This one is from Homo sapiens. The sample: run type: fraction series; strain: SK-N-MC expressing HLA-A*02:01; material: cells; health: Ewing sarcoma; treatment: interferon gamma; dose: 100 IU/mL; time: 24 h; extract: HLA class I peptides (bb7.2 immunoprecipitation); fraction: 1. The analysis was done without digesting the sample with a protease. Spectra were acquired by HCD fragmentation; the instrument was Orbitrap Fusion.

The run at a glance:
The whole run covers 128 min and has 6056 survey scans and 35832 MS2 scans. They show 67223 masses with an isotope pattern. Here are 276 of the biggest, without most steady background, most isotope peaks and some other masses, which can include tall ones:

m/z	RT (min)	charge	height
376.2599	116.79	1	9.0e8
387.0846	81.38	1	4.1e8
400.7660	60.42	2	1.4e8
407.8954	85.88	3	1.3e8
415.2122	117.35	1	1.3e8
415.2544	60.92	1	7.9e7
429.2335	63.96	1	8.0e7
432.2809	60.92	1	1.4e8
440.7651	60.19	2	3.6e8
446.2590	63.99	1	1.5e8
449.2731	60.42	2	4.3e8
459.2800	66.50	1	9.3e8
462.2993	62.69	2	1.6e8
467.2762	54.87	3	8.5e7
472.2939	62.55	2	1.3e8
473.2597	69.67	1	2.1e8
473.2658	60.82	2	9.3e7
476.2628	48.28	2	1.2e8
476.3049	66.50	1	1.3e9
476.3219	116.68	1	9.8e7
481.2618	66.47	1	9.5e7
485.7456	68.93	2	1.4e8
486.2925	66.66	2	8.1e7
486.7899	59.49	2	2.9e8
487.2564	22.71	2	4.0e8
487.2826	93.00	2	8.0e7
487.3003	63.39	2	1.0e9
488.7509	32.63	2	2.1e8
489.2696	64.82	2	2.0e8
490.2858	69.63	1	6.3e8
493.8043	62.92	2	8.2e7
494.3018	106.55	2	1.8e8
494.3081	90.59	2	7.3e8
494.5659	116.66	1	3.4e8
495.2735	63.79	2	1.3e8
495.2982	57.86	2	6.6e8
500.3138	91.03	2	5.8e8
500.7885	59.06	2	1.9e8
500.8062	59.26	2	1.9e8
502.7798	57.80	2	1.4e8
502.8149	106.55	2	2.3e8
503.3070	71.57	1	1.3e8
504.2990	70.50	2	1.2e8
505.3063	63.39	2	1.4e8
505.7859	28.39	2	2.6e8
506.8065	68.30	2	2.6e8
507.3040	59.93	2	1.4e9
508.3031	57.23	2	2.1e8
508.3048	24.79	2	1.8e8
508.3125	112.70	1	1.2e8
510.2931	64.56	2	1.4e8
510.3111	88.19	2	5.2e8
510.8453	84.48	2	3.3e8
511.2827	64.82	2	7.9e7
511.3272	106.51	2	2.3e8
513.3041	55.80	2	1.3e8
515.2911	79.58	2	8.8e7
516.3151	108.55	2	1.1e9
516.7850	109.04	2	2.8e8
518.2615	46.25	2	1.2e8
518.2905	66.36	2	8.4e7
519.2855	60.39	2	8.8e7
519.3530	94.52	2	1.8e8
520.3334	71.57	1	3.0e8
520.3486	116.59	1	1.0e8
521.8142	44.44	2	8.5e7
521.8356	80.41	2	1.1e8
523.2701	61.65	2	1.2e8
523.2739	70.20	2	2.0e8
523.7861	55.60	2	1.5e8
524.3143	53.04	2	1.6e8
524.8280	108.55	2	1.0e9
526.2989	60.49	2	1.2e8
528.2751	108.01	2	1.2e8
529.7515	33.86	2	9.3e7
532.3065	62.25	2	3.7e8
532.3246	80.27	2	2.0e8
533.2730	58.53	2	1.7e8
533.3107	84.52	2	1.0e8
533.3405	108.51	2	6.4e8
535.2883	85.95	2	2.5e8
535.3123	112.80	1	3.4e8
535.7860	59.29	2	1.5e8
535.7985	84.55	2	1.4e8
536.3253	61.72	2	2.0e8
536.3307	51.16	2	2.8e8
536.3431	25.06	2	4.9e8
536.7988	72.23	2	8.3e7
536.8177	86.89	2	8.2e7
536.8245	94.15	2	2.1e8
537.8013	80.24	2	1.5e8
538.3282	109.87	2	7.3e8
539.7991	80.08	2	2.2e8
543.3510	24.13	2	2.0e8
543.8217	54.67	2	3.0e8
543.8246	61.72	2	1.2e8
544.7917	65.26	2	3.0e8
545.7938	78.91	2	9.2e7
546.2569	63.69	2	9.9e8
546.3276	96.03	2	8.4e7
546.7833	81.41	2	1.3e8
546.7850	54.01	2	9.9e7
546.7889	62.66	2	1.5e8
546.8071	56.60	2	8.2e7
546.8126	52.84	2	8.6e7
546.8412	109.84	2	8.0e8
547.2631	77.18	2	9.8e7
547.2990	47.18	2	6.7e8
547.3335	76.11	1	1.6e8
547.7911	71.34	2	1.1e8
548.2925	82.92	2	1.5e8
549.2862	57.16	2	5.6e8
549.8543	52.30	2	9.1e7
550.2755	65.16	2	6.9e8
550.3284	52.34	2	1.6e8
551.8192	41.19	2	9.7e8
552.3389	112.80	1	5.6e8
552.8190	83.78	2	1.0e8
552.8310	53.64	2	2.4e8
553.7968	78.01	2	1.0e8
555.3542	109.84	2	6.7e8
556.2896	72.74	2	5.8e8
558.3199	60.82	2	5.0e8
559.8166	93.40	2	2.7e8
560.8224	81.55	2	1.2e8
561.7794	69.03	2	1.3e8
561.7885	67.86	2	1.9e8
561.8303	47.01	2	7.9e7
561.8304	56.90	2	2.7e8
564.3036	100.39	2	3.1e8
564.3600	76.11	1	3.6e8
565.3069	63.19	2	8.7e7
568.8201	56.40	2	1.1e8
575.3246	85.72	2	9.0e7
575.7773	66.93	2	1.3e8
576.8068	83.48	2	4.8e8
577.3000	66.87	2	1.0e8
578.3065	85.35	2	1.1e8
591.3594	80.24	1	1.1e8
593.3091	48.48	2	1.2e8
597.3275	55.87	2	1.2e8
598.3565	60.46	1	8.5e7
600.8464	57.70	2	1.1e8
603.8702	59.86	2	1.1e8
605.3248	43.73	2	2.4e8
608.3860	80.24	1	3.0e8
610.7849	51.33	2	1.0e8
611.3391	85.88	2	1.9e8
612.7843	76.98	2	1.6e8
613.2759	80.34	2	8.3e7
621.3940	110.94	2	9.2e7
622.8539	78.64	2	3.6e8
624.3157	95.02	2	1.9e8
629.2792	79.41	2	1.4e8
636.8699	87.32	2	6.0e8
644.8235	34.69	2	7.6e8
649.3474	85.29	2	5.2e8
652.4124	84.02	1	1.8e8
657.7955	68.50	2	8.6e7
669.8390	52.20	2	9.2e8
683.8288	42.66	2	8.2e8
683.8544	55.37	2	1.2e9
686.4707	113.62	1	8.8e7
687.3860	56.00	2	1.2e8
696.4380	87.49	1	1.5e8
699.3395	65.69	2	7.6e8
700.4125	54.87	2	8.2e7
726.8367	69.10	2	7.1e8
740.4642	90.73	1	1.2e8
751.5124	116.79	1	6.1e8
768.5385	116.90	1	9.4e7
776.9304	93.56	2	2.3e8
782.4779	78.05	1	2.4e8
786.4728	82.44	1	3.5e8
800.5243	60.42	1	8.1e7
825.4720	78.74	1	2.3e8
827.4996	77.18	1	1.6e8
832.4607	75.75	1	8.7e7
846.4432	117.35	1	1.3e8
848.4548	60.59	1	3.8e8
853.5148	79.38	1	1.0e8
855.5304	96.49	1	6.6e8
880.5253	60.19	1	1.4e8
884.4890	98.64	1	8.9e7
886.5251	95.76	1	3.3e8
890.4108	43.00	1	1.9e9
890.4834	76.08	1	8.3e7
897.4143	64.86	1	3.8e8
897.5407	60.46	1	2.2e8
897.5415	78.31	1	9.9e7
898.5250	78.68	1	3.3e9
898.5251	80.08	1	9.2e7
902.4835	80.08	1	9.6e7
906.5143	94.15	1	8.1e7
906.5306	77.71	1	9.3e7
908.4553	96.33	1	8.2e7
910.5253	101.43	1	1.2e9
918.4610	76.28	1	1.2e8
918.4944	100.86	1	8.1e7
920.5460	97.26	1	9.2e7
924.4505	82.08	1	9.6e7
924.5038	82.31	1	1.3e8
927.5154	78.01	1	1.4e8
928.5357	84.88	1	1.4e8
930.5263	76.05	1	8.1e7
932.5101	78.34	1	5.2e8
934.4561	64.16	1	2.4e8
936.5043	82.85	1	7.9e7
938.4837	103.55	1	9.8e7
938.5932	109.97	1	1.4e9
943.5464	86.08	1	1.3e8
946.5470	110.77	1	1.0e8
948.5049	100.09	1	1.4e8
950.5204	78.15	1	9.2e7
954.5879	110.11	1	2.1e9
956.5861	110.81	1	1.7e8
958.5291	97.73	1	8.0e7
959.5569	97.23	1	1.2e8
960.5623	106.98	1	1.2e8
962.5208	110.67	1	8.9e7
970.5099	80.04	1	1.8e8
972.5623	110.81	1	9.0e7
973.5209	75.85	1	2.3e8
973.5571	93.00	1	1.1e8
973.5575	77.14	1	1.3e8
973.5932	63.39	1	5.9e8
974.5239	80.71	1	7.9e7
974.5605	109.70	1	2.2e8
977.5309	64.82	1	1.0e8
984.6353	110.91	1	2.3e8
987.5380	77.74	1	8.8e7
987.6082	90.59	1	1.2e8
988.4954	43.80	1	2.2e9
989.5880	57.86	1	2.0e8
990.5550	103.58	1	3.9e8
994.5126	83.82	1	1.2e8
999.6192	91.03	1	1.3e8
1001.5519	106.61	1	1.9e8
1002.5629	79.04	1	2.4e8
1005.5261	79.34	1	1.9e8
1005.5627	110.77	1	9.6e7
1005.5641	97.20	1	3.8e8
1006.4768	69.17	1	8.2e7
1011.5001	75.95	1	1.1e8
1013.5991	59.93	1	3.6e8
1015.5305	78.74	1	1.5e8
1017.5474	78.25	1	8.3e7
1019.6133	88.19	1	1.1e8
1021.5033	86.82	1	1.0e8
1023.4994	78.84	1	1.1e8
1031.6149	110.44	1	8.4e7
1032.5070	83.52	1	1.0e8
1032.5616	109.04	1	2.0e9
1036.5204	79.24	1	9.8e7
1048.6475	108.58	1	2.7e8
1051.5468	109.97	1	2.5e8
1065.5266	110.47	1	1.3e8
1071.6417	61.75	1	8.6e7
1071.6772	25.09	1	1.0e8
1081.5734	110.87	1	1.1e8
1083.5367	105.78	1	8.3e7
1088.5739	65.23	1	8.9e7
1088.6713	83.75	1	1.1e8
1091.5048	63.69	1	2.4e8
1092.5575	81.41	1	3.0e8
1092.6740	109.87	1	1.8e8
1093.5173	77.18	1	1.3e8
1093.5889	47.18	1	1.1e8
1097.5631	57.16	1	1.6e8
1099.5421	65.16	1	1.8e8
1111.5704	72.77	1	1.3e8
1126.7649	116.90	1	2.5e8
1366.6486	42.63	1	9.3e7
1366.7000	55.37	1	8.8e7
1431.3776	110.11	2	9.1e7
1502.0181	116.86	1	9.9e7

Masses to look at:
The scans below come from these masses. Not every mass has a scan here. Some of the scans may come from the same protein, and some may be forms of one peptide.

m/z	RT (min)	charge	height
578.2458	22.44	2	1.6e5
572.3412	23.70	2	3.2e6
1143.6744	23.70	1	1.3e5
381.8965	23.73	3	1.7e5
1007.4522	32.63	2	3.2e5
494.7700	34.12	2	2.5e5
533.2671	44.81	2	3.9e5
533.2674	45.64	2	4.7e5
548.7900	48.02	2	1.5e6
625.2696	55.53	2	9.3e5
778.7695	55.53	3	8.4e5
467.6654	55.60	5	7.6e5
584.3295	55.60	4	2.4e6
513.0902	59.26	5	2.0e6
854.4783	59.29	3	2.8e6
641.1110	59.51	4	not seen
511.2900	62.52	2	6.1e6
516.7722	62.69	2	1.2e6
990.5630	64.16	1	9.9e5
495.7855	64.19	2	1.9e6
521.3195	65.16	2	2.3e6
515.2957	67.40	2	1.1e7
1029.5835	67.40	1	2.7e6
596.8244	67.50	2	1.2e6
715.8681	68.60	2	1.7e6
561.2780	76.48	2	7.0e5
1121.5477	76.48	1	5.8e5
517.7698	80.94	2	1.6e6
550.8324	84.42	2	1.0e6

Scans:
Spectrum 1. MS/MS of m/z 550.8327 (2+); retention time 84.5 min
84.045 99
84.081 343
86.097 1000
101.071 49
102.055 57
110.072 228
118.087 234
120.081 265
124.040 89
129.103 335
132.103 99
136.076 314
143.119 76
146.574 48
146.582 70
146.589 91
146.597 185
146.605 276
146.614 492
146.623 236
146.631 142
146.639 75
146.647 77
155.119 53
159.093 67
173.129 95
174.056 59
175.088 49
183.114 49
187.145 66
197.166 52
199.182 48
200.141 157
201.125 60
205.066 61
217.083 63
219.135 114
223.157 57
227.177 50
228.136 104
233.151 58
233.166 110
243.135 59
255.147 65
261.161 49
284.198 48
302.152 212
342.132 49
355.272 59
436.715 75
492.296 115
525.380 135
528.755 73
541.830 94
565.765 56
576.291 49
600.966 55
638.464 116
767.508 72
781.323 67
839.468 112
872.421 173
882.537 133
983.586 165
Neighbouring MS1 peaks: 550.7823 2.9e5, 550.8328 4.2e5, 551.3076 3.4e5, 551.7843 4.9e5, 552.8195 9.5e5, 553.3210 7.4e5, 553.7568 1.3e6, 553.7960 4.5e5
Likeliest peptide: KLLGLIEDTV, 0.99
Protein: Son of sevenless homolog 2 (SOS2, Q07890)
Matched peaks: 86.097: L/I immonium, 84.081: K-NH3 immonium, 118.087: y1, 983.586: b9, 525.380: b5, 882.537: b8, 638.464: b6, 492.296: b9(2+), 219.135: y2, 84.045: E-H2O immonium, 541.830: parent-H2O(2+), 767.508: b7, 201.125: y2-H2O, 355.272: b3, 102.055: E immonium, 576.291: y5, 284.198: int. LLG

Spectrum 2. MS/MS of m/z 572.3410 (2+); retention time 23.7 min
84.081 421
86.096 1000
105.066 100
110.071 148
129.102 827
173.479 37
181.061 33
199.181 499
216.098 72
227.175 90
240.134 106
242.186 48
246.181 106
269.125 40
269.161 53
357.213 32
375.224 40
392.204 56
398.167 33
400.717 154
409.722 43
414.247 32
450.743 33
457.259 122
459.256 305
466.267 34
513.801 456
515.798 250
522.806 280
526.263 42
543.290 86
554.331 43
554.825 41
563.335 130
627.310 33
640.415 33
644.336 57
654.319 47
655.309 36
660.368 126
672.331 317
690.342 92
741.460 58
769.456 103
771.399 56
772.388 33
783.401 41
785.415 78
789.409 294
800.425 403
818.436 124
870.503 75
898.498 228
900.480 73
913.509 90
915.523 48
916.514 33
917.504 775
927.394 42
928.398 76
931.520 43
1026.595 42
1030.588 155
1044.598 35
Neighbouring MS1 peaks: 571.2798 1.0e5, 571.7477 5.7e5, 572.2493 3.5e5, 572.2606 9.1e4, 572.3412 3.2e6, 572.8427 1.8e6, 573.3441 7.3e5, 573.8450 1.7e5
Likeliest peptide: LLKEREEKV, 0.99
Protein: Akirin-2 (AKIRIN2, Q53H80)
Matched peaks: 86.096: L/I immonium, 917.504: y7, 199.181: a2, 513.801: b8(2+), 84.081: K-NH3 immonium, 459.256: y7(2+), 789.409: y6, 515.798: y8(2+), 898.498: b7, 1030.588: y8, 563.335: parent-H2O(2+), 660.368: y5, 246.181: y2, 769.456: b6, 227.175: b2, 543.290: int. KERE, 870.503: a7, 900.480: y7-NH3, 741.460: a6, 771.399: y6-H2O, 242.186: int. LK, 1026.595: b8, 375.224: y3, 640.415: b5, 450.743: y7-NH3(2+), 772.388: y6-NH3, 414.247: int. KER, 357.213: y3-H2O

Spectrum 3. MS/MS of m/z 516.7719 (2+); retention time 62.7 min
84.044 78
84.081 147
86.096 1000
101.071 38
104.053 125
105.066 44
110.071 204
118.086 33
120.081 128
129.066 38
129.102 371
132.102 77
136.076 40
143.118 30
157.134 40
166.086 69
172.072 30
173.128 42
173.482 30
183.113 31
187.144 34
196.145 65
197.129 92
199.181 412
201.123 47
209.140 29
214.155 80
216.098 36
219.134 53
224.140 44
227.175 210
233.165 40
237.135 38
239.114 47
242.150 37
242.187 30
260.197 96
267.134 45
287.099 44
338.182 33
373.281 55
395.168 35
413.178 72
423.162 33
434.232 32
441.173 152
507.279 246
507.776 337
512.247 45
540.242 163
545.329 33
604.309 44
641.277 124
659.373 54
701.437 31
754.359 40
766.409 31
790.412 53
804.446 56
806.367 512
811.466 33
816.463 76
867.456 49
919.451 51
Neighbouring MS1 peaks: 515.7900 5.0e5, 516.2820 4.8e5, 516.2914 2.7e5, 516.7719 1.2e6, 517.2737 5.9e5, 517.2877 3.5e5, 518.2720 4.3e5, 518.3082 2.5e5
Likeliest peptide: LLSDTHVTF, 0.99
Protein: Nuclear receptor subfamily 2 group C member 2 (NR2C2, P49116)
Matched peaks: 86.096: L/I immonium, 806.367: y7, 199.181: a2, 227.175: b2, 110.071: H immonium, 441.173: int. SDTH, 120.081: F immonium, 166.086: y1, 919.451: y8, 867.456: b8, 201.123: int. LS, 239.114: int. TH, 267.134: y2, 604.309: y5, 173.128: int. LS-CO, 237.135: int. HV, 338.182: int. THV, 434.232: b8(2+), 766.409: b7, 183.113: int. LS-H2O, 209.140: int. HV-CO

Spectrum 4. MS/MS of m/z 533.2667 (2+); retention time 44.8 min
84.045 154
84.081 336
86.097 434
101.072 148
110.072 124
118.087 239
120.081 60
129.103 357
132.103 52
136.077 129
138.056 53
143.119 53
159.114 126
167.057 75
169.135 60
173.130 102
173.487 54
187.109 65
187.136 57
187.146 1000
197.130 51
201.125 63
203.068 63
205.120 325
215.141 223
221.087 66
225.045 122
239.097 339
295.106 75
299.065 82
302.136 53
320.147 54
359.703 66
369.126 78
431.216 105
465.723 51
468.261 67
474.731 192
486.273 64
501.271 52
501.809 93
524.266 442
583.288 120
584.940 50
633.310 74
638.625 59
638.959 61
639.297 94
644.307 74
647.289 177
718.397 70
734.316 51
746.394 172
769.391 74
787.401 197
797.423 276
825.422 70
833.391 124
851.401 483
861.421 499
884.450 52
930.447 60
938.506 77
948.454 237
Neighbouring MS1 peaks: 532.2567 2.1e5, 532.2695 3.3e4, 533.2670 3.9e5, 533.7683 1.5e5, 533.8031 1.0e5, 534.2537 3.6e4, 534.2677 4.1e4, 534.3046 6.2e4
Likeliest peptide: TLDRM(ox)LDSV, 0.99
Protein: Son of sevenless homolog 2 (SOS2, Q07890)
Matched peaks: 187.146: a2, 861.421: b7, 851.401: y7, 524.266: parent-H2O(2+), 86.097: L/I immonium, 205.120: y2, 797.423: b7-CH4SO, 118.087: y1, 948.454: b8, 215.141: b2, 787.401: y7-CH4SO, 474.731: b8(2+), 746.394: b6, 833.391: y7-H2O, 431.216: b7(2+), 633.310: b5, 718.397: a6, 468.261: b4-H2O, 187.109: y2-H2O, 486.273: b4, 203.068: int. DS, 930.447: b8-H2O, 320.147: y3, 302.136: y3-H2O, 501.271: parent-CH4SO(2+), 884.450: b8-CH4SO, 197.130: b2-H2O, 465.723: b8-H2O(2+)

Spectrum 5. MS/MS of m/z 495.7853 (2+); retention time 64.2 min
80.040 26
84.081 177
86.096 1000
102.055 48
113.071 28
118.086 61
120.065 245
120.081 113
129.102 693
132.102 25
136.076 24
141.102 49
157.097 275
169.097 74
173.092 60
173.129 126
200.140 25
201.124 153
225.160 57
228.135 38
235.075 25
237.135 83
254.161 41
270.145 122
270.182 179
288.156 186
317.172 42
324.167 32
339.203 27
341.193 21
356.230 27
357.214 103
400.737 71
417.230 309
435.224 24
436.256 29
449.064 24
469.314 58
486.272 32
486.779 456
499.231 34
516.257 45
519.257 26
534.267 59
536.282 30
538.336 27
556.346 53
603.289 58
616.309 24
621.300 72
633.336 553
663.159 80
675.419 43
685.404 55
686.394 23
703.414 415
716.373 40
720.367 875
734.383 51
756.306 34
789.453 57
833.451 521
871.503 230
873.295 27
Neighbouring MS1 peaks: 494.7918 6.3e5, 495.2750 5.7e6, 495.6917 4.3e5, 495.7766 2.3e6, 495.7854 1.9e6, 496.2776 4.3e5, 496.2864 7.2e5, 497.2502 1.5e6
Likeliest peptide: KLNISFPAT, 0.99
Protein: Small ribosomal subunit protein eS6 (RPS6, P62753)
Matched peaks: 86.096: L/I immonium, 486.779: parent-H2O(2+), 703.414: b6, 120.065: y1, 871.503: b8, 288.156: y3, 84.081: K-NH3 immonium, 270.145: y3-H2O, 120.081: F immonium, 400.737: b7(2+), 173.092: y2-H2O, 469.314: b4, 225.160: b2-NH3, 685.404: b6-H2O, 556.346: b5, 102.055: y1-H2O, 675.419: a6, 436.256: b8(2+), 339.203: b3-NH3, 538.336: b5-H2O, 356.230: b3, 435.224: y4, 686.394: b6-NH3
Likely also present: GVISPRFDV (2+), giving 118.086: y1, 157.097: b2, 270.182: b3, 357.214: b4, 536.282: y4, 633.336: y5, 720.367: y6, 833.451: y7

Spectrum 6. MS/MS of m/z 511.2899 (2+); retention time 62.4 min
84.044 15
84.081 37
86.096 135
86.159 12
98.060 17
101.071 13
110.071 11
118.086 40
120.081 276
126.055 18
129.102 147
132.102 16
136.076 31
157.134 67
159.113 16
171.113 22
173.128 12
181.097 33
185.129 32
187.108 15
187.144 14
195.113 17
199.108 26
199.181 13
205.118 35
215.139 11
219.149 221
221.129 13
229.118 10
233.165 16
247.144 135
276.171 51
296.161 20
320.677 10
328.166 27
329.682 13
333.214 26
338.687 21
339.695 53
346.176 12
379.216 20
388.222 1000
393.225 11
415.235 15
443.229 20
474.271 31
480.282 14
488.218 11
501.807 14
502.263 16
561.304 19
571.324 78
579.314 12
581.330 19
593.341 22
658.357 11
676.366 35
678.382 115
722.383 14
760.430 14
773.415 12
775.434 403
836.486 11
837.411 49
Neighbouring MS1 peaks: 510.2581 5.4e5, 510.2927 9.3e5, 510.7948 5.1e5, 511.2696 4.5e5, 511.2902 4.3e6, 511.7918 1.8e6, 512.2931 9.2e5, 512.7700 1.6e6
Likeliest peptide: FVPPTFKSV, 0.99
Protein: Sacsin (SACS, Q9NZJ4)
Matched peaks: 388.222: y7(2+), 775.434: y7, 120.081: F immonium, 219.149: a2, 247.144: b2, 678.382: y6, 571.324: int. PPTFK, 339.695: y6(2+), 276.171: int. FK, 118.086: y1, 84.081: K-NH3 immonium, 205.118: y2, 181.097: int. PT-H2O, 474.271: int. PTFK, 328.166: int. PTF-H2O, 333.214: y3, 199.108: int. PT, 171.113: int. PT-CO, 296.161: int. PPT, 443.229: int. PPTF, 379.216: y7-H2O(2+), 561.304: int. PTFKS, 581.330: y5, 195.113: int. PP, 187.108: y2-H2O, 480.282: y4, 346.176: int. PTF, 658.357: int. PPTFKS

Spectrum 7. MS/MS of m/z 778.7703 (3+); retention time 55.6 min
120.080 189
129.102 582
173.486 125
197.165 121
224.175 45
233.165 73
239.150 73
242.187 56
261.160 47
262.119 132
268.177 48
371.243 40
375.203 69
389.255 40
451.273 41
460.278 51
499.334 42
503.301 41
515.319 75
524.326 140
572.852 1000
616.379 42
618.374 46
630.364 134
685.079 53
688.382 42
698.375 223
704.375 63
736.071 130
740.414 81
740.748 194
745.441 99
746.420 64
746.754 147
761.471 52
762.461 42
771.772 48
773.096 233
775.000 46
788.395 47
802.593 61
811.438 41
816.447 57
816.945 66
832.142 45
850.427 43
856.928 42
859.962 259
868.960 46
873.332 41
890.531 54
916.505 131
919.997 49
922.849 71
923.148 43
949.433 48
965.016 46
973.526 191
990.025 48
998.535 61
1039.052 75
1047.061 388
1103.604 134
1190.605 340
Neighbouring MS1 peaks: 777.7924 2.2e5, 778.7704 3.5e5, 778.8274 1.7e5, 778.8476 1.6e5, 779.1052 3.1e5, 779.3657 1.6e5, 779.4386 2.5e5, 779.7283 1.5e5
Likeliest peptide: KLFNLSKEDDVRQYVVRKP, 0.99
Protein: Small ribosomal subunit protein eS6 (RPS6, P62753)
Matched peaks: 572.852: y9(2+), 1047.061: y17(2+), 1190.605: b10, 859.962: y14(2+), 773.096: parent-NH3(3+), 698.375: y17(3+), 973.526: y16(2+), 120.080: F immonium, 630.364: y10(2+), 1103.604: y18(2+), 262.119: int. FN, 916.505: y15(2+), 736.071: y18(3+), 233.165: int. LF-CO, 375.203: int. LFN, 816.945: y13(2+) 13C, 816.447: y13(2+), 242.187: b2, 761.471: y6, 261.160: int. LF, 965.016: y16-NH3(2+), 868.960: b14(2+), 224.175: b2-H2O, 499.334: y4, 616.379: b5, 503.301: b4, 371.243: b3-H2O, 389.255: b3

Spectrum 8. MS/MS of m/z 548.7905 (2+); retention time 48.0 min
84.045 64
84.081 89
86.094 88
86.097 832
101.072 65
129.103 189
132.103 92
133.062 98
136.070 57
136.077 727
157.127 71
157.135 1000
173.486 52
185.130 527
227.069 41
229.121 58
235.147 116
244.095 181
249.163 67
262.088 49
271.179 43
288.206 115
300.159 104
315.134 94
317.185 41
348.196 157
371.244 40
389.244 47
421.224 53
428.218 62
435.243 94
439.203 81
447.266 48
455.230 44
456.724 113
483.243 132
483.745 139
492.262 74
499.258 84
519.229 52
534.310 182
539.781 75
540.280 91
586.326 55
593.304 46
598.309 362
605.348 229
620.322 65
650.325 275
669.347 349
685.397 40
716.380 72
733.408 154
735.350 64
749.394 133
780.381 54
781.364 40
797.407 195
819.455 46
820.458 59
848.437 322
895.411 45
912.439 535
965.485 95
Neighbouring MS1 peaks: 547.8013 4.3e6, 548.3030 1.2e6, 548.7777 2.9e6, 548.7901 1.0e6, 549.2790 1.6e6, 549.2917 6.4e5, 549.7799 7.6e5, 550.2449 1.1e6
Likeliest peptide: ALYVGGM(ox)KEI, 0.99
Protein: Pikachurin (EGFLAM, Q63HQ2)
Matched peaks: 157.135: a2, 86.097: L/I immonium, 136.077: Y immonium, 185.130: b2, 650.325: y6, 348.196: b3, 483.745: b9(2+) 13C, 749.394: y7, 483.243: b9(2+), 965.485: b9, 132.103: y1, 540.280: parent-NH3(2+), 84.081: K-NH3 immonium, 84.045: E-H2O immonium, 586.326: y6-CH4SO, 262.088: int. GGM(ox), 447.266: b4, 389.244: y3, 593.304: y5, 685.397: y7-CH4SO
Likely also present: ALDQAYM(ox)RI (2+), giving 288.206: y2, 300.159: b3, 428.218: b4, 435.243: y3, 499.258: b5, 598.309: y4, 669.347: y5, 797.407: y6, 912.439: y7

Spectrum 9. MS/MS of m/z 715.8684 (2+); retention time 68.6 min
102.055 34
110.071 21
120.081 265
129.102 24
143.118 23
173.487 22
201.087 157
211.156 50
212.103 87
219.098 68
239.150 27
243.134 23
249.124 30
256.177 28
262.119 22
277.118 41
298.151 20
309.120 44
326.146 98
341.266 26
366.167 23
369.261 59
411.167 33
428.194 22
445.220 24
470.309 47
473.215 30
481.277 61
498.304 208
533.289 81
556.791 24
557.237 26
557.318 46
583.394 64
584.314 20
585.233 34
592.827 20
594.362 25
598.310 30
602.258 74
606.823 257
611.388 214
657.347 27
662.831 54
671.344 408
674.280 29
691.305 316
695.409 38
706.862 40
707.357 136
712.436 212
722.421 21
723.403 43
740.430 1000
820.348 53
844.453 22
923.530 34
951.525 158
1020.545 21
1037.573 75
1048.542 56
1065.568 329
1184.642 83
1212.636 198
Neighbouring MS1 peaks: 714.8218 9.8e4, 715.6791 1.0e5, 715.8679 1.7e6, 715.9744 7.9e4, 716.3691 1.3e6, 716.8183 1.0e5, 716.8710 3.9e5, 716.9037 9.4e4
Likeliest peptide: RVLELEPNNFEA, 0.99
Protein: RNA polymerase II-associated protein 3 (RPAP3, Q9H6T3)
Matched peaks: 740.430: b6, 671.344: b11(2+), 1065.568: b9, 691.305: y6, 120.081: F immonium, 606.823: b10(2+), 611.388: b5, 712.436: a6, 498.304: b4, 1212.636: b10, 951.525: b8, 201.087: y2-H2O, 707.357: parent-NH3(2+), 326.146: int. PNN, 212.103: int. PN, 1184.642: a10, 533.289: b9(2+), 1037.573: a9, 602.258: int. PNNFE, 219.098: y2, 583.394: a5, 481.277: b4-NH3, 369.261: b3, 1048.542: b9-NH3, 662.831: b11-NH3(2+), 820.348: y7, 470.309: a4, 723.403: b6-NH3, 277.118: int. FE, 706.862: parent-H2O(2+), 923.530: a8, 102.055: E immonium, 598.310: b10-NH3(2+), 249.124: int. FE-CO, 473.215: int. PNNF, 674.280: y6-NH3, 256.177: b2, 239.150: b2-NH3, 341.266: a3, 594.362: b5-NH3, 243.134: int. LE, 366.167: y3, 262.119: int. NF, 722.421: b6-H2O

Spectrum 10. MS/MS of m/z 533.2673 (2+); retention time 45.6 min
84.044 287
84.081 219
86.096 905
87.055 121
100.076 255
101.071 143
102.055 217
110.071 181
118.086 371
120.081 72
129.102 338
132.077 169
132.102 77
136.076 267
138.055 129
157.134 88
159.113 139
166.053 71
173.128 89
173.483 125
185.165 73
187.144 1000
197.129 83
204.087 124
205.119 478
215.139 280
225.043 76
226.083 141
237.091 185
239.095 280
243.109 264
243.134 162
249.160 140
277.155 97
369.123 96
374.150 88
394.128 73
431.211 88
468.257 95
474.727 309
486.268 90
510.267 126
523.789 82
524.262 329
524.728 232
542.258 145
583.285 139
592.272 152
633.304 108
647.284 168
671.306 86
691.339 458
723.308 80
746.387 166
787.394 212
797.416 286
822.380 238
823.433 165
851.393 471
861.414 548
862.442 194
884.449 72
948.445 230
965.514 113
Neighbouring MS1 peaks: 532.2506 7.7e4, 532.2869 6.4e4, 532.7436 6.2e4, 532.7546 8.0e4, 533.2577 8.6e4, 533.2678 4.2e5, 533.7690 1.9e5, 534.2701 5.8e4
Same precursor as scan 4. Shared peaks include that scan's b6, b7, b7(2+), b8, b8(2+), y1, y2 and y7.
Likeliest peptide: TLDRM(ox)LDSV, 0.99
Protein: Son of sevenless homolog 2 (SOS2, Q07890)
Matched peaks: 187.144: a2, 86.096: L/I immonium, 861.414: b7, 205.119: y2, 851.393: y7, 118.086: y1, 524.262: parent-H2O(2+), 474.727: b8(2+), 797.416: b7-CH4SO, 215.139: b2, 100.076: y1-H2O, 948.445: b8, 787.394: y7-CH4SO, 746.387: b6, 633.304: b5, 468.257: b4-H2O, 486.268: b4, 431.211: b7(2+), 197.129: b2-H2O, 884.449: b8-CH4SO

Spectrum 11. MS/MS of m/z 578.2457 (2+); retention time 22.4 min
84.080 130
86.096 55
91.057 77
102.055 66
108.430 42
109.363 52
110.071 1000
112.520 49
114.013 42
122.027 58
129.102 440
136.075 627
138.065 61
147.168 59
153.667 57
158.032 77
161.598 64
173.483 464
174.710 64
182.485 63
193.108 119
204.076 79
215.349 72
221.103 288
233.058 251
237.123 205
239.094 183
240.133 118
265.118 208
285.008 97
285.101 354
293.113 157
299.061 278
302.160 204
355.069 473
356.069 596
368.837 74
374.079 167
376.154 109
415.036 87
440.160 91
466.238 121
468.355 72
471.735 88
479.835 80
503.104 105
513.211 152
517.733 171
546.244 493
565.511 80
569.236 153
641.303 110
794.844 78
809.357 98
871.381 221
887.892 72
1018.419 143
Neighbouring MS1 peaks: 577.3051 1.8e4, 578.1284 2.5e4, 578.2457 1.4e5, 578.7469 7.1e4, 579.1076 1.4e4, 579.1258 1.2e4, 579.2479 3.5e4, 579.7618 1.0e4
Likeliest peptide: HM(ox)VEKTYEC, 0.99
Protein: Zinc finger protein 317 (ZNF317, Q96PQ6)
Matched peaks: 110.071: H immonium, 136.075: Y immonium, 546.244: parent-CH4SO(2+), 285.101: b2, 221.103: b2-CH4SO, 233.058: y2-H2O, 871.381: y7, 517.733: b8(2+), 569.236: parent-H2O(2+), 513.211: b4, 1018.419: y8, 84.080: K-NH3 immonium, 641.303: b5, 376.154: int. M(ox)VE, 102.055: E immonium, 122.027: y1

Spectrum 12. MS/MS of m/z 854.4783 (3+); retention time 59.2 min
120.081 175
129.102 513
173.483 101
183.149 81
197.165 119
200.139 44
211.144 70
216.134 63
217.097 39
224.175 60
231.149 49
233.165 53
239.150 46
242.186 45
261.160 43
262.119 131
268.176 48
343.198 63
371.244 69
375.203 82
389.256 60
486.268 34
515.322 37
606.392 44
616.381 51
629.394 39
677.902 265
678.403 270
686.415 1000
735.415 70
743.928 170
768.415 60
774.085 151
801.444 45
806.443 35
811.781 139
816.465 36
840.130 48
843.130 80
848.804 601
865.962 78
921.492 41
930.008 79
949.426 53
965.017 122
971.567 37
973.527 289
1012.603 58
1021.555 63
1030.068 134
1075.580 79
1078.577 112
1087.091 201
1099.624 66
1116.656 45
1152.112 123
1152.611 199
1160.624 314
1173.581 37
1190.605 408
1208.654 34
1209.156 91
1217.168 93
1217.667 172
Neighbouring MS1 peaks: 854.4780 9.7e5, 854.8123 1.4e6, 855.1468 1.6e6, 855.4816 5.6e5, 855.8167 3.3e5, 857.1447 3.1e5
Against scan 7, the neutral mass is about 227.12 Da heavier. The peaks in common include that scan's b2, b3, b5 and b10. Shifted by that mass, divided by the ion's charge: that scan's y9(2+) to 686.415 (y11(2+) here), y10(2+) to 743.928 (y12(2+) here), y13(2+) to 930.008 (y15(2+) here), y14(2+) to 973.527 (y16(2+) here), y15(2+) to 1030.068 (y17(2+) here).
Likeliest peptide: KLFNLSKEDDVRQYVVRKPLN, 0.99
Protein: Small ribosomal subunit protein eS6 (RPS6, P62753)
Matched peaks: 686.415: y11(2+), 848.804: parent-NH3(3+), 1190.605: b10, 1160.624: y19(2+), 973.527: y16(2+), 678.403: y11-NH3(2+) 13C, 677.902: y11-NH3(2+), 1087.091: y18(2+), 1152.611: y19-NH3(2+) 13C, 120.081: F immonium, 1217.667: y20(2+) 13C, 743.928: y12(2+), 774.085: y19(3+), 811.781: y20(3+), 1030.068: y17(2+), 262.119: int. FN, 1152.112: y19-NH3(2+), 965.017: y16-NH3(2+), 1078.577: y18-NH3(2+), 1217.168: y20(2+), 1209.156: y20-NH3(2+) 13C, 375.203: int. LFN, 183.149: int. PL-CO, 930.008: y15(2+), 1075.580: b9, 865.962: y14(2+), 211.144: int. PL, 735.415: y12-NH3(2+), 371.244: b3-H2O, 1099.624: y9-NH3, 343.198: y3, 216.134: int. SK, 1021.555: y17-NH3(2+), 224.175: b2-H2O, 389.256: b3, 233.165: int. LF-CO, 616.381: b5, 242.186: b2, 801.444: y13(2+), 1116.656: y9, 261.160: int. LF, 921.492: y15-NH3(2+), 971.567: y8-NH3, 1173.581: b10-NH3, 1208.654: y20-NH3(2+), 486.268: b4-NH3

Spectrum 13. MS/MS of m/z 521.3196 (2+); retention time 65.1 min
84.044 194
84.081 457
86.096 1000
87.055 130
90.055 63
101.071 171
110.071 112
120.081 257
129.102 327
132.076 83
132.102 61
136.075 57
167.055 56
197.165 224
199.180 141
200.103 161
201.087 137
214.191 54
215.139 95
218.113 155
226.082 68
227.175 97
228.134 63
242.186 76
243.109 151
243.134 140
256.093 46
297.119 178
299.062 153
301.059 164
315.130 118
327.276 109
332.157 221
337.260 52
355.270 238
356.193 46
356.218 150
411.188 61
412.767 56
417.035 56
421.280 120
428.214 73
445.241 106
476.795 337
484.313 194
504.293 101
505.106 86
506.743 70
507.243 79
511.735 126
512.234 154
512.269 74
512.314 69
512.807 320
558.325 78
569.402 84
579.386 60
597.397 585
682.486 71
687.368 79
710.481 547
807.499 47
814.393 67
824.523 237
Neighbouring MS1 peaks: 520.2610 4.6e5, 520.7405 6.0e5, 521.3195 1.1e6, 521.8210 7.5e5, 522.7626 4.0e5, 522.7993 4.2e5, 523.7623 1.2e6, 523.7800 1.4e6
Likeliest peptide: ILKELINQA, 0.75
Matched peaks: 86.096: L/I immonium, 597.397: b5, 710.481: b6, 84.081: K-NH3 immonium, 476.795: b8(2+), 512.807: parent-NH3(2+), 355.270: b3, 824.523: b7, 332.157: y3, 84.044: E-H2O immonium, 484.313: b4, 101.071: Q immonium, 200.103: y2-H2O, 218.113: y2, 243.109: int. NQ, 356.218: int. ELI, 199.180: a2, 243.134: int. EL, 201.087: y2-NH3, 87.055: N immonium, 315.130: y3-NH3, 327.276: a3, 445.241: y4, 227.175: b2, 215.139: int. EL-CO, 569.402: a5, 687.368: y6, 558.325: y5, 242.186: int. LK, 428.214: y4-NH3, 682.486: a6, 512.314: parent-H2O(2+), 90.055: y1, 228.134: int. IN, 579.386: b5-H2O, 412.767: b7(2+), 214.191: int. LK-CO, 337.260: b3-H2O, 807.499: b7-NH3, 356.193: int. INQ

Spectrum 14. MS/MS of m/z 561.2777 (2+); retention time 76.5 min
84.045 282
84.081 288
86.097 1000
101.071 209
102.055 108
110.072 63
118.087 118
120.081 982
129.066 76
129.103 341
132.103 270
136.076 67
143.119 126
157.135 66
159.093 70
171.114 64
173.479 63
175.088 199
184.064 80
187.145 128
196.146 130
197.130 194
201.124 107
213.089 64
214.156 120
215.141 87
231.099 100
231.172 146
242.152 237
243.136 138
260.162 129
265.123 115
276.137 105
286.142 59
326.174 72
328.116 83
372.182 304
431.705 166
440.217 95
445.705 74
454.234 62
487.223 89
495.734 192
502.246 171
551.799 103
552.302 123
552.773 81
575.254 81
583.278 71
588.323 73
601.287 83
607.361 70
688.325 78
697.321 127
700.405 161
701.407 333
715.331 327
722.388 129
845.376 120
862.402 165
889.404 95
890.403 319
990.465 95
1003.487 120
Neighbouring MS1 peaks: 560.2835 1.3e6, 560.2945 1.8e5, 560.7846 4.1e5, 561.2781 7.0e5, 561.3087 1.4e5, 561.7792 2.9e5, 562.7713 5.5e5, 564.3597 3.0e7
Likeliest peptide: QITEENFQL, 0.99
Protein: Sacsin (SACS, Q9NZJ4)
Matched peaks: 86.097: L/I immonium, 120.081: F immonium, 715.331: b6, 84.045: E-H2O immonium, 132.103: y1, 242.152: b2, 101.071: a1, 197.130: int. IT-H2O, 862.402: b7, 243.136: y2-NH3, 260.162: y2, 187.145: int. IT-CO, 697.321: b6-H2O, 214.156: a2, 845.376: b7-NH3, 102.055: E immonium, 276.137: int. FQ, 231.099: int. TE, 990.465: b8, 215.141: int. IT, 601.287: b5, 552.773: parent-NH3(2+), 326.174: b3-NH3, 583.278: b5-H2O, 213.089: int. TE-H2O, 454.234: b4-H2O

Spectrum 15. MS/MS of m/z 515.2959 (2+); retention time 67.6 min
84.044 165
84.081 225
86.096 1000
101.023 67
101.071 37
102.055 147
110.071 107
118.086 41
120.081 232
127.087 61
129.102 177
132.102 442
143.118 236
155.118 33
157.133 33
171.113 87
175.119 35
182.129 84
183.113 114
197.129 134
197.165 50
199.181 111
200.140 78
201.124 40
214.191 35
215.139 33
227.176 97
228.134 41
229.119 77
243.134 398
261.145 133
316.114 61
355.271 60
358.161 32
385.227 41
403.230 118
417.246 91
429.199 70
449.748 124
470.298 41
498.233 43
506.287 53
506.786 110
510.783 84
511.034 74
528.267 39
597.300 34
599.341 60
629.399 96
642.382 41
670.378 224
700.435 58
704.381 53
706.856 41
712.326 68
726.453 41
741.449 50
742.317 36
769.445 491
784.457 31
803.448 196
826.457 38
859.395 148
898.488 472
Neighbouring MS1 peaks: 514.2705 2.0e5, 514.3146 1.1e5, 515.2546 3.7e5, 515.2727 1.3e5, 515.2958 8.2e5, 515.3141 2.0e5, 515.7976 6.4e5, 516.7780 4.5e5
Likeliest peptide: KILDEAVEL, 0.99
Protein: Son of sevenless homolog 2 (SOS2, Q07890)
Matched peaks: 86.096: L/I immonium, 769.445: b7, 898.488: b8, 132.102: y1, 243.134: y2-H2O, 143.118: int. AV-CO, 84.081: K-NH3 immonium, 670.378: b6, 84.044: E-H2O immonium, 102.055: E immonium, 261.145: y2, 449.748: b8(2+), 199.181: int. IL-CO, 506.786: parent-NH3(2+), 227.176: int. IL, 171.113: int. AV, 229.119: int. LD, 429.199: int. LDEA, 316.114: int. DEA, 599.341: b5, 355.271: b3, 506.287: parent-H2O(2+), 741.449: a7, 642.382: a6, 470.298: b4, 385.227: b7(2+), 201.124: int. LD-CO, 214.191: a2, 358.161: int. LDE

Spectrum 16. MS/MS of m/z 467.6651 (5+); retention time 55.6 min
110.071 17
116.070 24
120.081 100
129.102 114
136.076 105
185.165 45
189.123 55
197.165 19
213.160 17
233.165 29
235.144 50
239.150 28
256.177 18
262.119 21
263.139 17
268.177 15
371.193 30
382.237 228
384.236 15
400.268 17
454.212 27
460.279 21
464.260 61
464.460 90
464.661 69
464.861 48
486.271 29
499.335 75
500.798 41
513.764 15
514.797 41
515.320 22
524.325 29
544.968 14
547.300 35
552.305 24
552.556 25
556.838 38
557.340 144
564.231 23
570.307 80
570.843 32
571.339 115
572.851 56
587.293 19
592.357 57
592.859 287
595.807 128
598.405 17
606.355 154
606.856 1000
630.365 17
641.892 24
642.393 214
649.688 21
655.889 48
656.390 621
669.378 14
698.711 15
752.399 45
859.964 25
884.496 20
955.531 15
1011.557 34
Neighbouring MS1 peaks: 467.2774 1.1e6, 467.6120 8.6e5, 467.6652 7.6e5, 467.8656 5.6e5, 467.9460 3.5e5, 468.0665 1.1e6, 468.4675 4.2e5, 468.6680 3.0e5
Same neutral mass as scan 7, in a different charge state and at about the same time. Recurring here: that scan's y4, y9(2+), y10(2+) and y14(2+).
Likeliest peptide: KLFNLSKEDDVRQYVVRKP, 0.90
Protein: Small ribosomal subunit protein eS6 (RPS6, P62753)
Matched peaks: 382.237: y9(3+), 595.807: b10(2+), 136.076: Y immonium, 120.081: F immonium, 464.460: parent-NH3(5+) 13C, 499.335: y4, 464.661: parent-NH3(5+) 13C2, 464.260: parent-NH3(5+), 572.851: y9(2+), 464.861: parent-NH3(5+) 13C3, 752.399: y12(2+), 547.300: int. VRQY, 486.271: b4-NH3, 859.964: y14(2+), 116.070: y1, 587.293: b10-NH3(2+), 400.268: y3, 630.365: y10(2+), 598.405: y5, 384.236: int. VRQ

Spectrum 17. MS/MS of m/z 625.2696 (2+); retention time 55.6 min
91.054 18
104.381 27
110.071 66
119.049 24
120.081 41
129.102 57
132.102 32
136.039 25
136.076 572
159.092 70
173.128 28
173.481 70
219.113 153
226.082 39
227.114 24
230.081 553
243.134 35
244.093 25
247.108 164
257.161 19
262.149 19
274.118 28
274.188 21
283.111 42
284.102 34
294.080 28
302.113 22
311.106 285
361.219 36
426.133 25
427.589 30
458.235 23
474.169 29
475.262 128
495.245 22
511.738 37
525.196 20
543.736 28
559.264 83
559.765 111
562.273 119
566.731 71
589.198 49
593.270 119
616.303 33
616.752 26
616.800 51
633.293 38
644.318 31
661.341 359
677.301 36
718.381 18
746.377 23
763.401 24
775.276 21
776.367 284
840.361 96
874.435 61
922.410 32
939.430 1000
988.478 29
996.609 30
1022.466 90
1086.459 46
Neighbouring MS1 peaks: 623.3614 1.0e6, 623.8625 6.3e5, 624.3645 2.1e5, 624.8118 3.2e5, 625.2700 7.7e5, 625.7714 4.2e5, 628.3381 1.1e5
Likeliest peptide: YM(ox)YDWNSRV, 0.99
Protein: CASP8 and FADD-like apoptosis regulator (CFLAR, O15519)
Matched peaks: 939.430: y7, 136.076: Y immonium, 661.341: y5, 311.106: b2, 776.367: y6, 247.108: b2-CH4SO, 475.262: y4, 593.270: parent-CH4SO(2+), 1022.466: y8-CH4SO, 566.731: b8(2+), 159.092: W immonium, 589.198: b4, 1086.459: y8, 283.111: a2, 511.738: y8-CH4SO(2+), 361.219: y3, 922.410: y7-NH3, 644.318: y5-NH3, 474.169: b3, 543.736: y8(2+), 274.118: int. DW-CO, 616.752: parent-NH3(2+), 426.133: int. M(ox)YD, 458.235: y4-NH3, 302.113: int. DW, 274.188: y2, 775.276: b5, 525.196: b4-CH4SO, 257.161: y2-NH3
Likely also present: KM(ox)IEDLQNEL (2+), giving 132.102: y1, 633.293: b5, 746.377: b6, 874.435: b7, 988.478: b8

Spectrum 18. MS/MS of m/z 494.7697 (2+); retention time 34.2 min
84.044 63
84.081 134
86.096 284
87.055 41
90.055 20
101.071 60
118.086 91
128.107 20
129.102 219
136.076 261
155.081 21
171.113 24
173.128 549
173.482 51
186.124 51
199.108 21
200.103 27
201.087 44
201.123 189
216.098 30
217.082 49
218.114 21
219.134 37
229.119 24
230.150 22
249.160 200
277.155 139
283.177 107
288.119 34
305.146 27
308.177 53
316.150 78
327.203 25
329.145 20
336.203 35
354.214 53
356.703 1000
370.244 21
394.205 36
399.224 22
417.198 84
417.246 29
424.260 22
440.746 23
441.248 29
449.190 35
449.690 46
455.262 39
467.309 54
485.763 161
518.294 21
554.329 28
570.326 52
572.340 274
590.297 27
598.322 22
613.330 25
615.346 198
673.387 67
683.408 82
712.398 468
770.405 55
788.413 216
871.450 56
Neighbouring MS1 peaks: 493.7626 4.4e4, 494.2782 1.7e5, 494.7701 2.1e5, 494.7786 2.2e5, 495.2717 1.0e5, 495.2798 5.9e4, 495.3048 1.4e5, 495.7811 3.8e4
Likeliest peptide: SLDTPGKATV, 0.99
Protein: Glyoxalase domain-containing protein 4 (GLOD4, Q9HC38)
Matched peaks: 173.128: a2, 86.096: L/I immonium, 572.340: y6, 788.413: y8, 201.123: b2, 485.763: parent-H2O(2+), 84.081: K-NH3 immonium, 283.177: int. PGK, 118.086: y1, 417.198: b4, 316.150: b3, 673.387: y7, 871.450: b9, 770.405: b8, 354.214: int. PGKA, 455.262: int. PGKAT, 219.134: y2, 554.329: y6-H2O
Likely also present: KLQAEISQA (2+), giving 90.055: y1, 218.114: y2, 305.146: y3, 370.244: b3, 570.326: b5, 683.408: b6

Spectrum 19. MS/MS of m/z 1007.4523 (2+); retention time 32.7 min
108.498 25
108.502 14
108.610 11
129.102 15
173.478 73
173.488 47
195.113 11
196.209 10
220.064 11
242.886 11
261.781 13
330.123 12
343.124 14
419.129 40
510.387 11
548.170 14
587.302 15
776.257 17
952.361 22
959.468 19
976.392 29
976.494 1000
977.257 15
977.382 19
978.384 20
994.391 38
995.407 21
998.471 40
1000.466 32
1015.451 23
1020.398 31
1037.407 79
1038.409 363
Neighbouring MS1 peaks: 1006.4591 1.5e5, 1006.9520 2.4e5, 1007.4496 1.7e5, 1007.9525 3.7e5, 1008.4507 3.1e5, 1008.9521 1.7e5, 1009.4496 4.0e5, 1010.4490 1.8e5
Likeliest peptide: no reliable match

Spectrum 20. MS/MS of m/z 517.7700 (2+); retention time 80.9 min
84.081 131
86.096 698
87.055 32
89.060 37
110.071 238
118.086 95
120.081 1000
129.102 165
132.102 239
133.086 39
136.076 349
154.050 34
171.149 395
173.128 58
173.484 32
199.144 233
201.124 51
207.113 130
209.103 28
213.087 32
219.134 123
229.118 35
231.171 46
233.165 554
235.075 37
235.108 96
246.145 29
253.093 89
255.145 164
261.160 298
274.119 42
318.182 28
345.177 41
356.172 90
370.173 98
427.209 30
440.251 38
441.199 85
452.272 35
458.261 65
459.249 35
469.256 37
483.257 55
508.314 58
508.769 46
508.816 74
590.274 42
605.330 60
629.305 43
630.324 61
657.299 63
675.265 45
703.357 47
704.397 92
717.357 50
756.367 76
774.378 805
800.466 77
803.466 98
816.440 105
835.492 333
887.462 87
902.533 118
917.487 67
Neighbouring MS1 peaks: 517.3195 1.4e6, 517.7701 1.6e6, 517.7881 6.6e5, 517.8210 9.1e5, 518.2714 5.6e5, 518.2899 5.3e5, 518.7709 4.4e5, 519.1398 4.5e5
Likeliest peptide: FLGSFIDHV, 0.99
Protein: Meckelin (TMEM67, Q5HYA8)
Matched peaks: 120.081: F immonium, 774.378: y7, 86.096: L/I immonium, 233.165: a2, 261.160: b2, 110.071: H immonium, 255.145: y2, 207.113: int. SF-CO, 370.173: y3, 235.108: int. SF, 118.086: y1, 253.093: int. DH, 887.462: y8, 756.367: y7-H2O, 630.324: y5, 483.257: y4, 201.124: int. ID-CO, 717.357: y6, 229.118: int. ID, 318.182: b3

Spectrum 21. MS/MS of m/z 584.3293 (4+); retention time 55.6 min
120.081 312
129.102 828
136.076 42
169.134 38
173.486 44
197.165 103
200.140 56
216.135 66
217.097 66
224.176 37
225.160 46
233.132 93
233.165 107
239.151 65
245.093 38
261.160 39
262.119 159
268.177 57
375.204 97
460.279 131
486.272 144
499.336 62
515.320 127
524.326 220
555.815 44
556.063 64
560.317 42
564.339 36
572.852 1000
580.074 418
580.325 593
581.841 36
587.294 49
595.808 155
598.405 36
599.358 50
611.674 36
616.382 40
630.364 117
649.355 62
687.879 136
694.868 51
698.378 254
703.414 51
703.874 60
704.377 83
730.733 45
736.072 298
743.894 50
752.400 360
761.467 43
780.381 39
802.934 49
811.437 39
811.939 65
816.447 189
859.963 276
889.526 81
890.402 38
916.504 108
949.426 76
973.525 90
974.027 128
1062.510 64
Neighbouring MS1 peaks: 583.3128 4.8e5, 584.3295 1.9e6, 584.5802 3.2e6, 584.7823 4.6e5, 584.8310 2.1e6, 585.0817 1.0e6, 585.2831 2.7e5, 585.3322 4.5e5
Same neutral mass as scan 7, at another charge and at about the same time. The peaks in common include scan 7's y9(2+), y10(2+), y13(2+), y14(2+), y15(2+), y16(2+), y17(3+) and y18(3+).
Likeliest peptide: KLFNLSKEDDVRQYVVRKP, 0.99
Protein: Small ribosomal subunit protein eS6 (RPS6, P62753)
Matched peaks: 572.852: y9(2+), 580.325: parent-NH3(4+) 13C, 580.074: parent-NH3(4+), 752.400: y12(2+), 120.081: F immonium, 736.072: y18(3+), 859.963: y14(2+), 698.378: y17(3+), 816.447: y13(2+), 262.119: int. FN, 595.808: b10(2+), 486.272: b4-NH3, 687.879: y11(2+), 974.027: y16(2+) 13C, 630.364: y10(2+), 916.504: y15(2+), 233.165: int. LF-CO, 375.204: int. LFN, 973.525: y16(2+), 889.526: y7, 216.135: int. SK, 499.336: y4, 649.355: y16(3+), 200.140: y5(3+), 703.414: b6, 599.358: b5-NH3, 587.294: b10-NH3(2+), 225.160: b2-NH3, 761.467: y6, 136.076: Y immonium, 616.382: b5, 261.160: int. LF, 224.176: b2-H2O, 564.339: y9-NH3(2+), 598.405: y5

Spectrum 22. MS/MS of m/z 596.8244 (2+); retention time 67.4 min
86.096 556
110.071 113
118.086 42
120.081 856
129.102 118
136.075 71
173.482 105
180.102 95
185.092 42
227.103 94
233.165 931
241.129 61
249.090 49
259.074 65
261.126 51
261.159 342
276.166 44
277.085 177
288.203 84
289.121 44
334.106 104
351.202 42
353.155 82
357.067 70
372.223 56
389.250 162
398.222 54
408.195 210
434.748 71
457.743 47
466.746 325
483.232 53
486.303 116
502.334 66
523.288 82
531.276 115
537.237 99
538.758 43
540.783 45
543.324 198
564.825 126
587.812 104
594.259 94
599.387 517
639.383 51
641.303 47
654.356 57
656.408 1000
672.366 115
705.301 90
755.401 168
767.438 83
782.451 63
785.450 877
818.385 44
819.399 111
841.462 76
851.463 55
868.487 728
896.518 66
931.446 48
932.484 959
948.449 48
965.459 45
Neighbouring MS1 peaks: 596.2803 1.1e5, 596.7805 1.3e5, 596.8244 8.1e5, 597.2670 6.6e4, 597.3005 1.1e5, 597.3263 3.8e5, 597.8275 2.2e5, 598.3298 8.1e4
Likeliest peptide: FIM(ox)EGPLTRI, 0.99
Protein: Son of sevenless homolog 2 (SOS2, Q07890)
Matched peaks: 656.408: y6, 932.484: y8, 233.165: a2, 785.450: y7, 120.081: F immonium, 868.487: y8-CH4SO, 86.096: L/I immonium, 599.387: y5, 261.159: b2, 466.746: y8(2+), 408.195: b3, 277.085: int. M(ox)E, 389.250: y3, 564.825: parent-CH4SO(2+), 531.276: b9(2+), 334.106: int. M(ox)EG, 587.812: parent-H2O(2+), 537.237: b4, 594.259: b5, 288.203: y2, 767.438: y7-H2O, 523.288: y9(2+), 434.748: y8-CH4SO(2+), 502.334: y4, 259.074: int. M(ox)E-H2O, 372.223: y3-NH3, 639.383: y6-NH3, 261.126: int. IM(ox), 249.090: int. M(ox)E-CO, 457.743: y8-H2O(2+)

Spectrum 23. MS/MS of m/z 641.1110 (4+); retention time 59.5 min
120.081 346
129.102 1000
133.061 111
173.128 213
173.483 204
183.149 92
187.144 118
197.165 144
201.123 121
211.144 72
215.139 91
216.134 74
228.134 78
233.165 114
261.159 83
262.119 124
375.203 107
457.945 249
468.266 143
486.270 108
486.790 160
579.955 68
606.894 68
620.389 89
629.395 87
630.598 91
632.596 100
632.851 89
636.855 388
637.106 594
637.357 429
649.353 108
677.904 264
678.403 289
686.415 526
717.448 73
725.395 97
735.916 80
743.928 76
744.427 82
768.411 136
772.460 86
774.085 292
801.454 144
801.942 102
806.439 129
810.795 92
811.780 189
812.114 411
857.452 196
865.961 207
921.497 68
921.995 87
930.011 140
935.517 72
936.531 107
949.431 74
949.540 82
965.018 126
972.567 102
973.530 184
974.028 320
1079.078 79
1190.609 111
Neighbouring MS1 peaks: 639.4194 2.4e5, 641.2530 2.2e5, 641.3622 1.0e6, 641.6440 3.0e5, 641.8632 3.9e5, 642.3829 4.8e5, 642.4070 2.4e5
Same neutral mass as scan 12, in a different charge state and at about the same time. Recurring here: that scan's b10, y11(2+), y12(2+), y14(2+), y15(2+), y16(2+), y19(3+) and y20(3+).
Likeliest peptide: KLFNLSKEDDVRQYVVRKPLN, 0.90
Protein: Small ribosomal subunit protein eS6 (RPS6, P62753)
Matched peaks: 637.106: parent-NH3(4+) 13C, 686.415: y11(2+), 637.357: parent-NH3(4+) 13C2, 812.114: y20(3+) 13C, 636.855: parent-NH3(4+), 120.081: F immonium, 974.028: y16(2+) 13C, 774.085: y19(3+), 678.403: y11-NH3(2+) 13C, 677.904: y11-NH3(2+), 457.945: y11(3+), 865.961: y14(2+), 857.452: y14-NH3(2+), 811.780: y20(3+), 973.530: y16(2+), 930.011: y15(2+), 965.018: y16-NH3(2+), 133.061: y1, 1190.609: b10, 486.270: b4-NH3, 649.353: y16(3+), 375.203: int. LFN, 921.995: y15-NH3(2+) 13C, 744.427: y12(2+) 13C, 228.134: y2-H2O, 743.928: y12(2+), 921.497: y15-NH3(2+)

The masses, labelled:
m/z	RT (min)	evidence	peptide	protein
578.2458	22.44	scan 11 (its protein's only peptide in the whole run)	HM(ox)VEKTYEC	ZNF317 (rests on one peptide)
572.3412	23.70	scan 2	LLKEREEKV	AKIRIN2
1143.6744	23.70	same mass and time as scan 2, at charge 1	LLKEREEKV	AKIRIN2
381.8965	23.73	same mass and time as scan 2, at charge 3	LLKEREEKV	AKIRIN2
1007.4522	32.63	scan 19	unknown	-
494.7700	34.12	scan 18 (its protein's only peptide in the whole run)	SLDTPGKATV	GLOD4 (rests on one peptide)
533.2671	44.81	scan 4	TLDRM(ox)LDSV	SOS2
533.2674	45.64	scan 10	TLDRM(ox)LDSV	SOS2
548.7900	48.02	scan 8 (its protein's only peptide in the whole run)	ALYVGGM(ox)KEI	EGFLAM (rests on one peptide)
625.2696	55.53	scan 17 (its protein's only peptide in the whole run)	YM(ox)YDWNSRV	CFLAR (rests on one peptide)
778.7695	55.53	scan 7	KLFNLSKEDDVRQYVVRKP	RPS6
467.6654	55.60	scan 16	KLFNLSKEDDVRQYVVRKP	RPS6
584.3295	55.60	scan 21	KLFNLSKEDDVRQYVVRKP	RPS6
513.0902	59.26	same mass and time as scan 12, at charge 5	KLFNLSKEDDVRQYVVRKPLN	RPS6
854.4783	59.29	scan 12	KLFNLSKEDDVRQYVVRKPLN	RPS6
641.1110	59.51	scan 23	KLFNLSKEDDVRQYVVRKPLN	RPS6
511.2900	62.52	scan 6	FVPPTFKSV	SACS
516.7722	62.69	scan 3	LLSDTHVTF	NR2C2
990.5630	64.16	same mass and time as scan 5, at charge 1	KLNISFPAT	RPS6
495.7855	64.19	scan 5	KLNISFPAT	RPS6
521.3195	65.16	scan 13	ILKELINQA (uncertain)	-
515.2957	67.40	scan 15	KILDEAVEL	SOS2
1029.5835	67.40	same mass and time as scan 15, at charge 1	KILDEAVEL	SOS2
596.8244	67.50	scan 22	FIM(ox)EGPLTRI	SOS2
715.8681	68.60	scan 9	RVLELEPNNFEA	RPAP3
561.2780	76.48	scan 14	QITEENFQL	SACS
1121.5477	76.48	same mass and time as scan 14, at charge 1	QITEENFQL	SACS
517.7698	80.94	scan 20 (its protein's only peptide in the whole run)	FLGSFIDHV	TMEM67 (rests on one peptide)
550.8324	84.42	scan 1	KLLGLIEDTV	SOS2

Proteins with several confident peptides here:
- Scans 1, 4, 10, 15 and 22: 4 peptides of Son of sevenless homolog 2 (SOS2, Q07890). These scans cover residues 256-265, 442-451, 547-555 and 897-905 of its 1332 residues.
- Scans 5, 7, 12, 16, 21 and 23: 3 peptides of Small ribosomal subunit protein eS6 (RPS6, P62753). These scans cover residues 2-10 and 143-163 of its 249 residues.
- Scans 6 and 14: 2 peptides of Sacsin (SACS, Q9NZJ4). These scans cover residues 2415-2423 and 4433-4441 of its 4579 residues.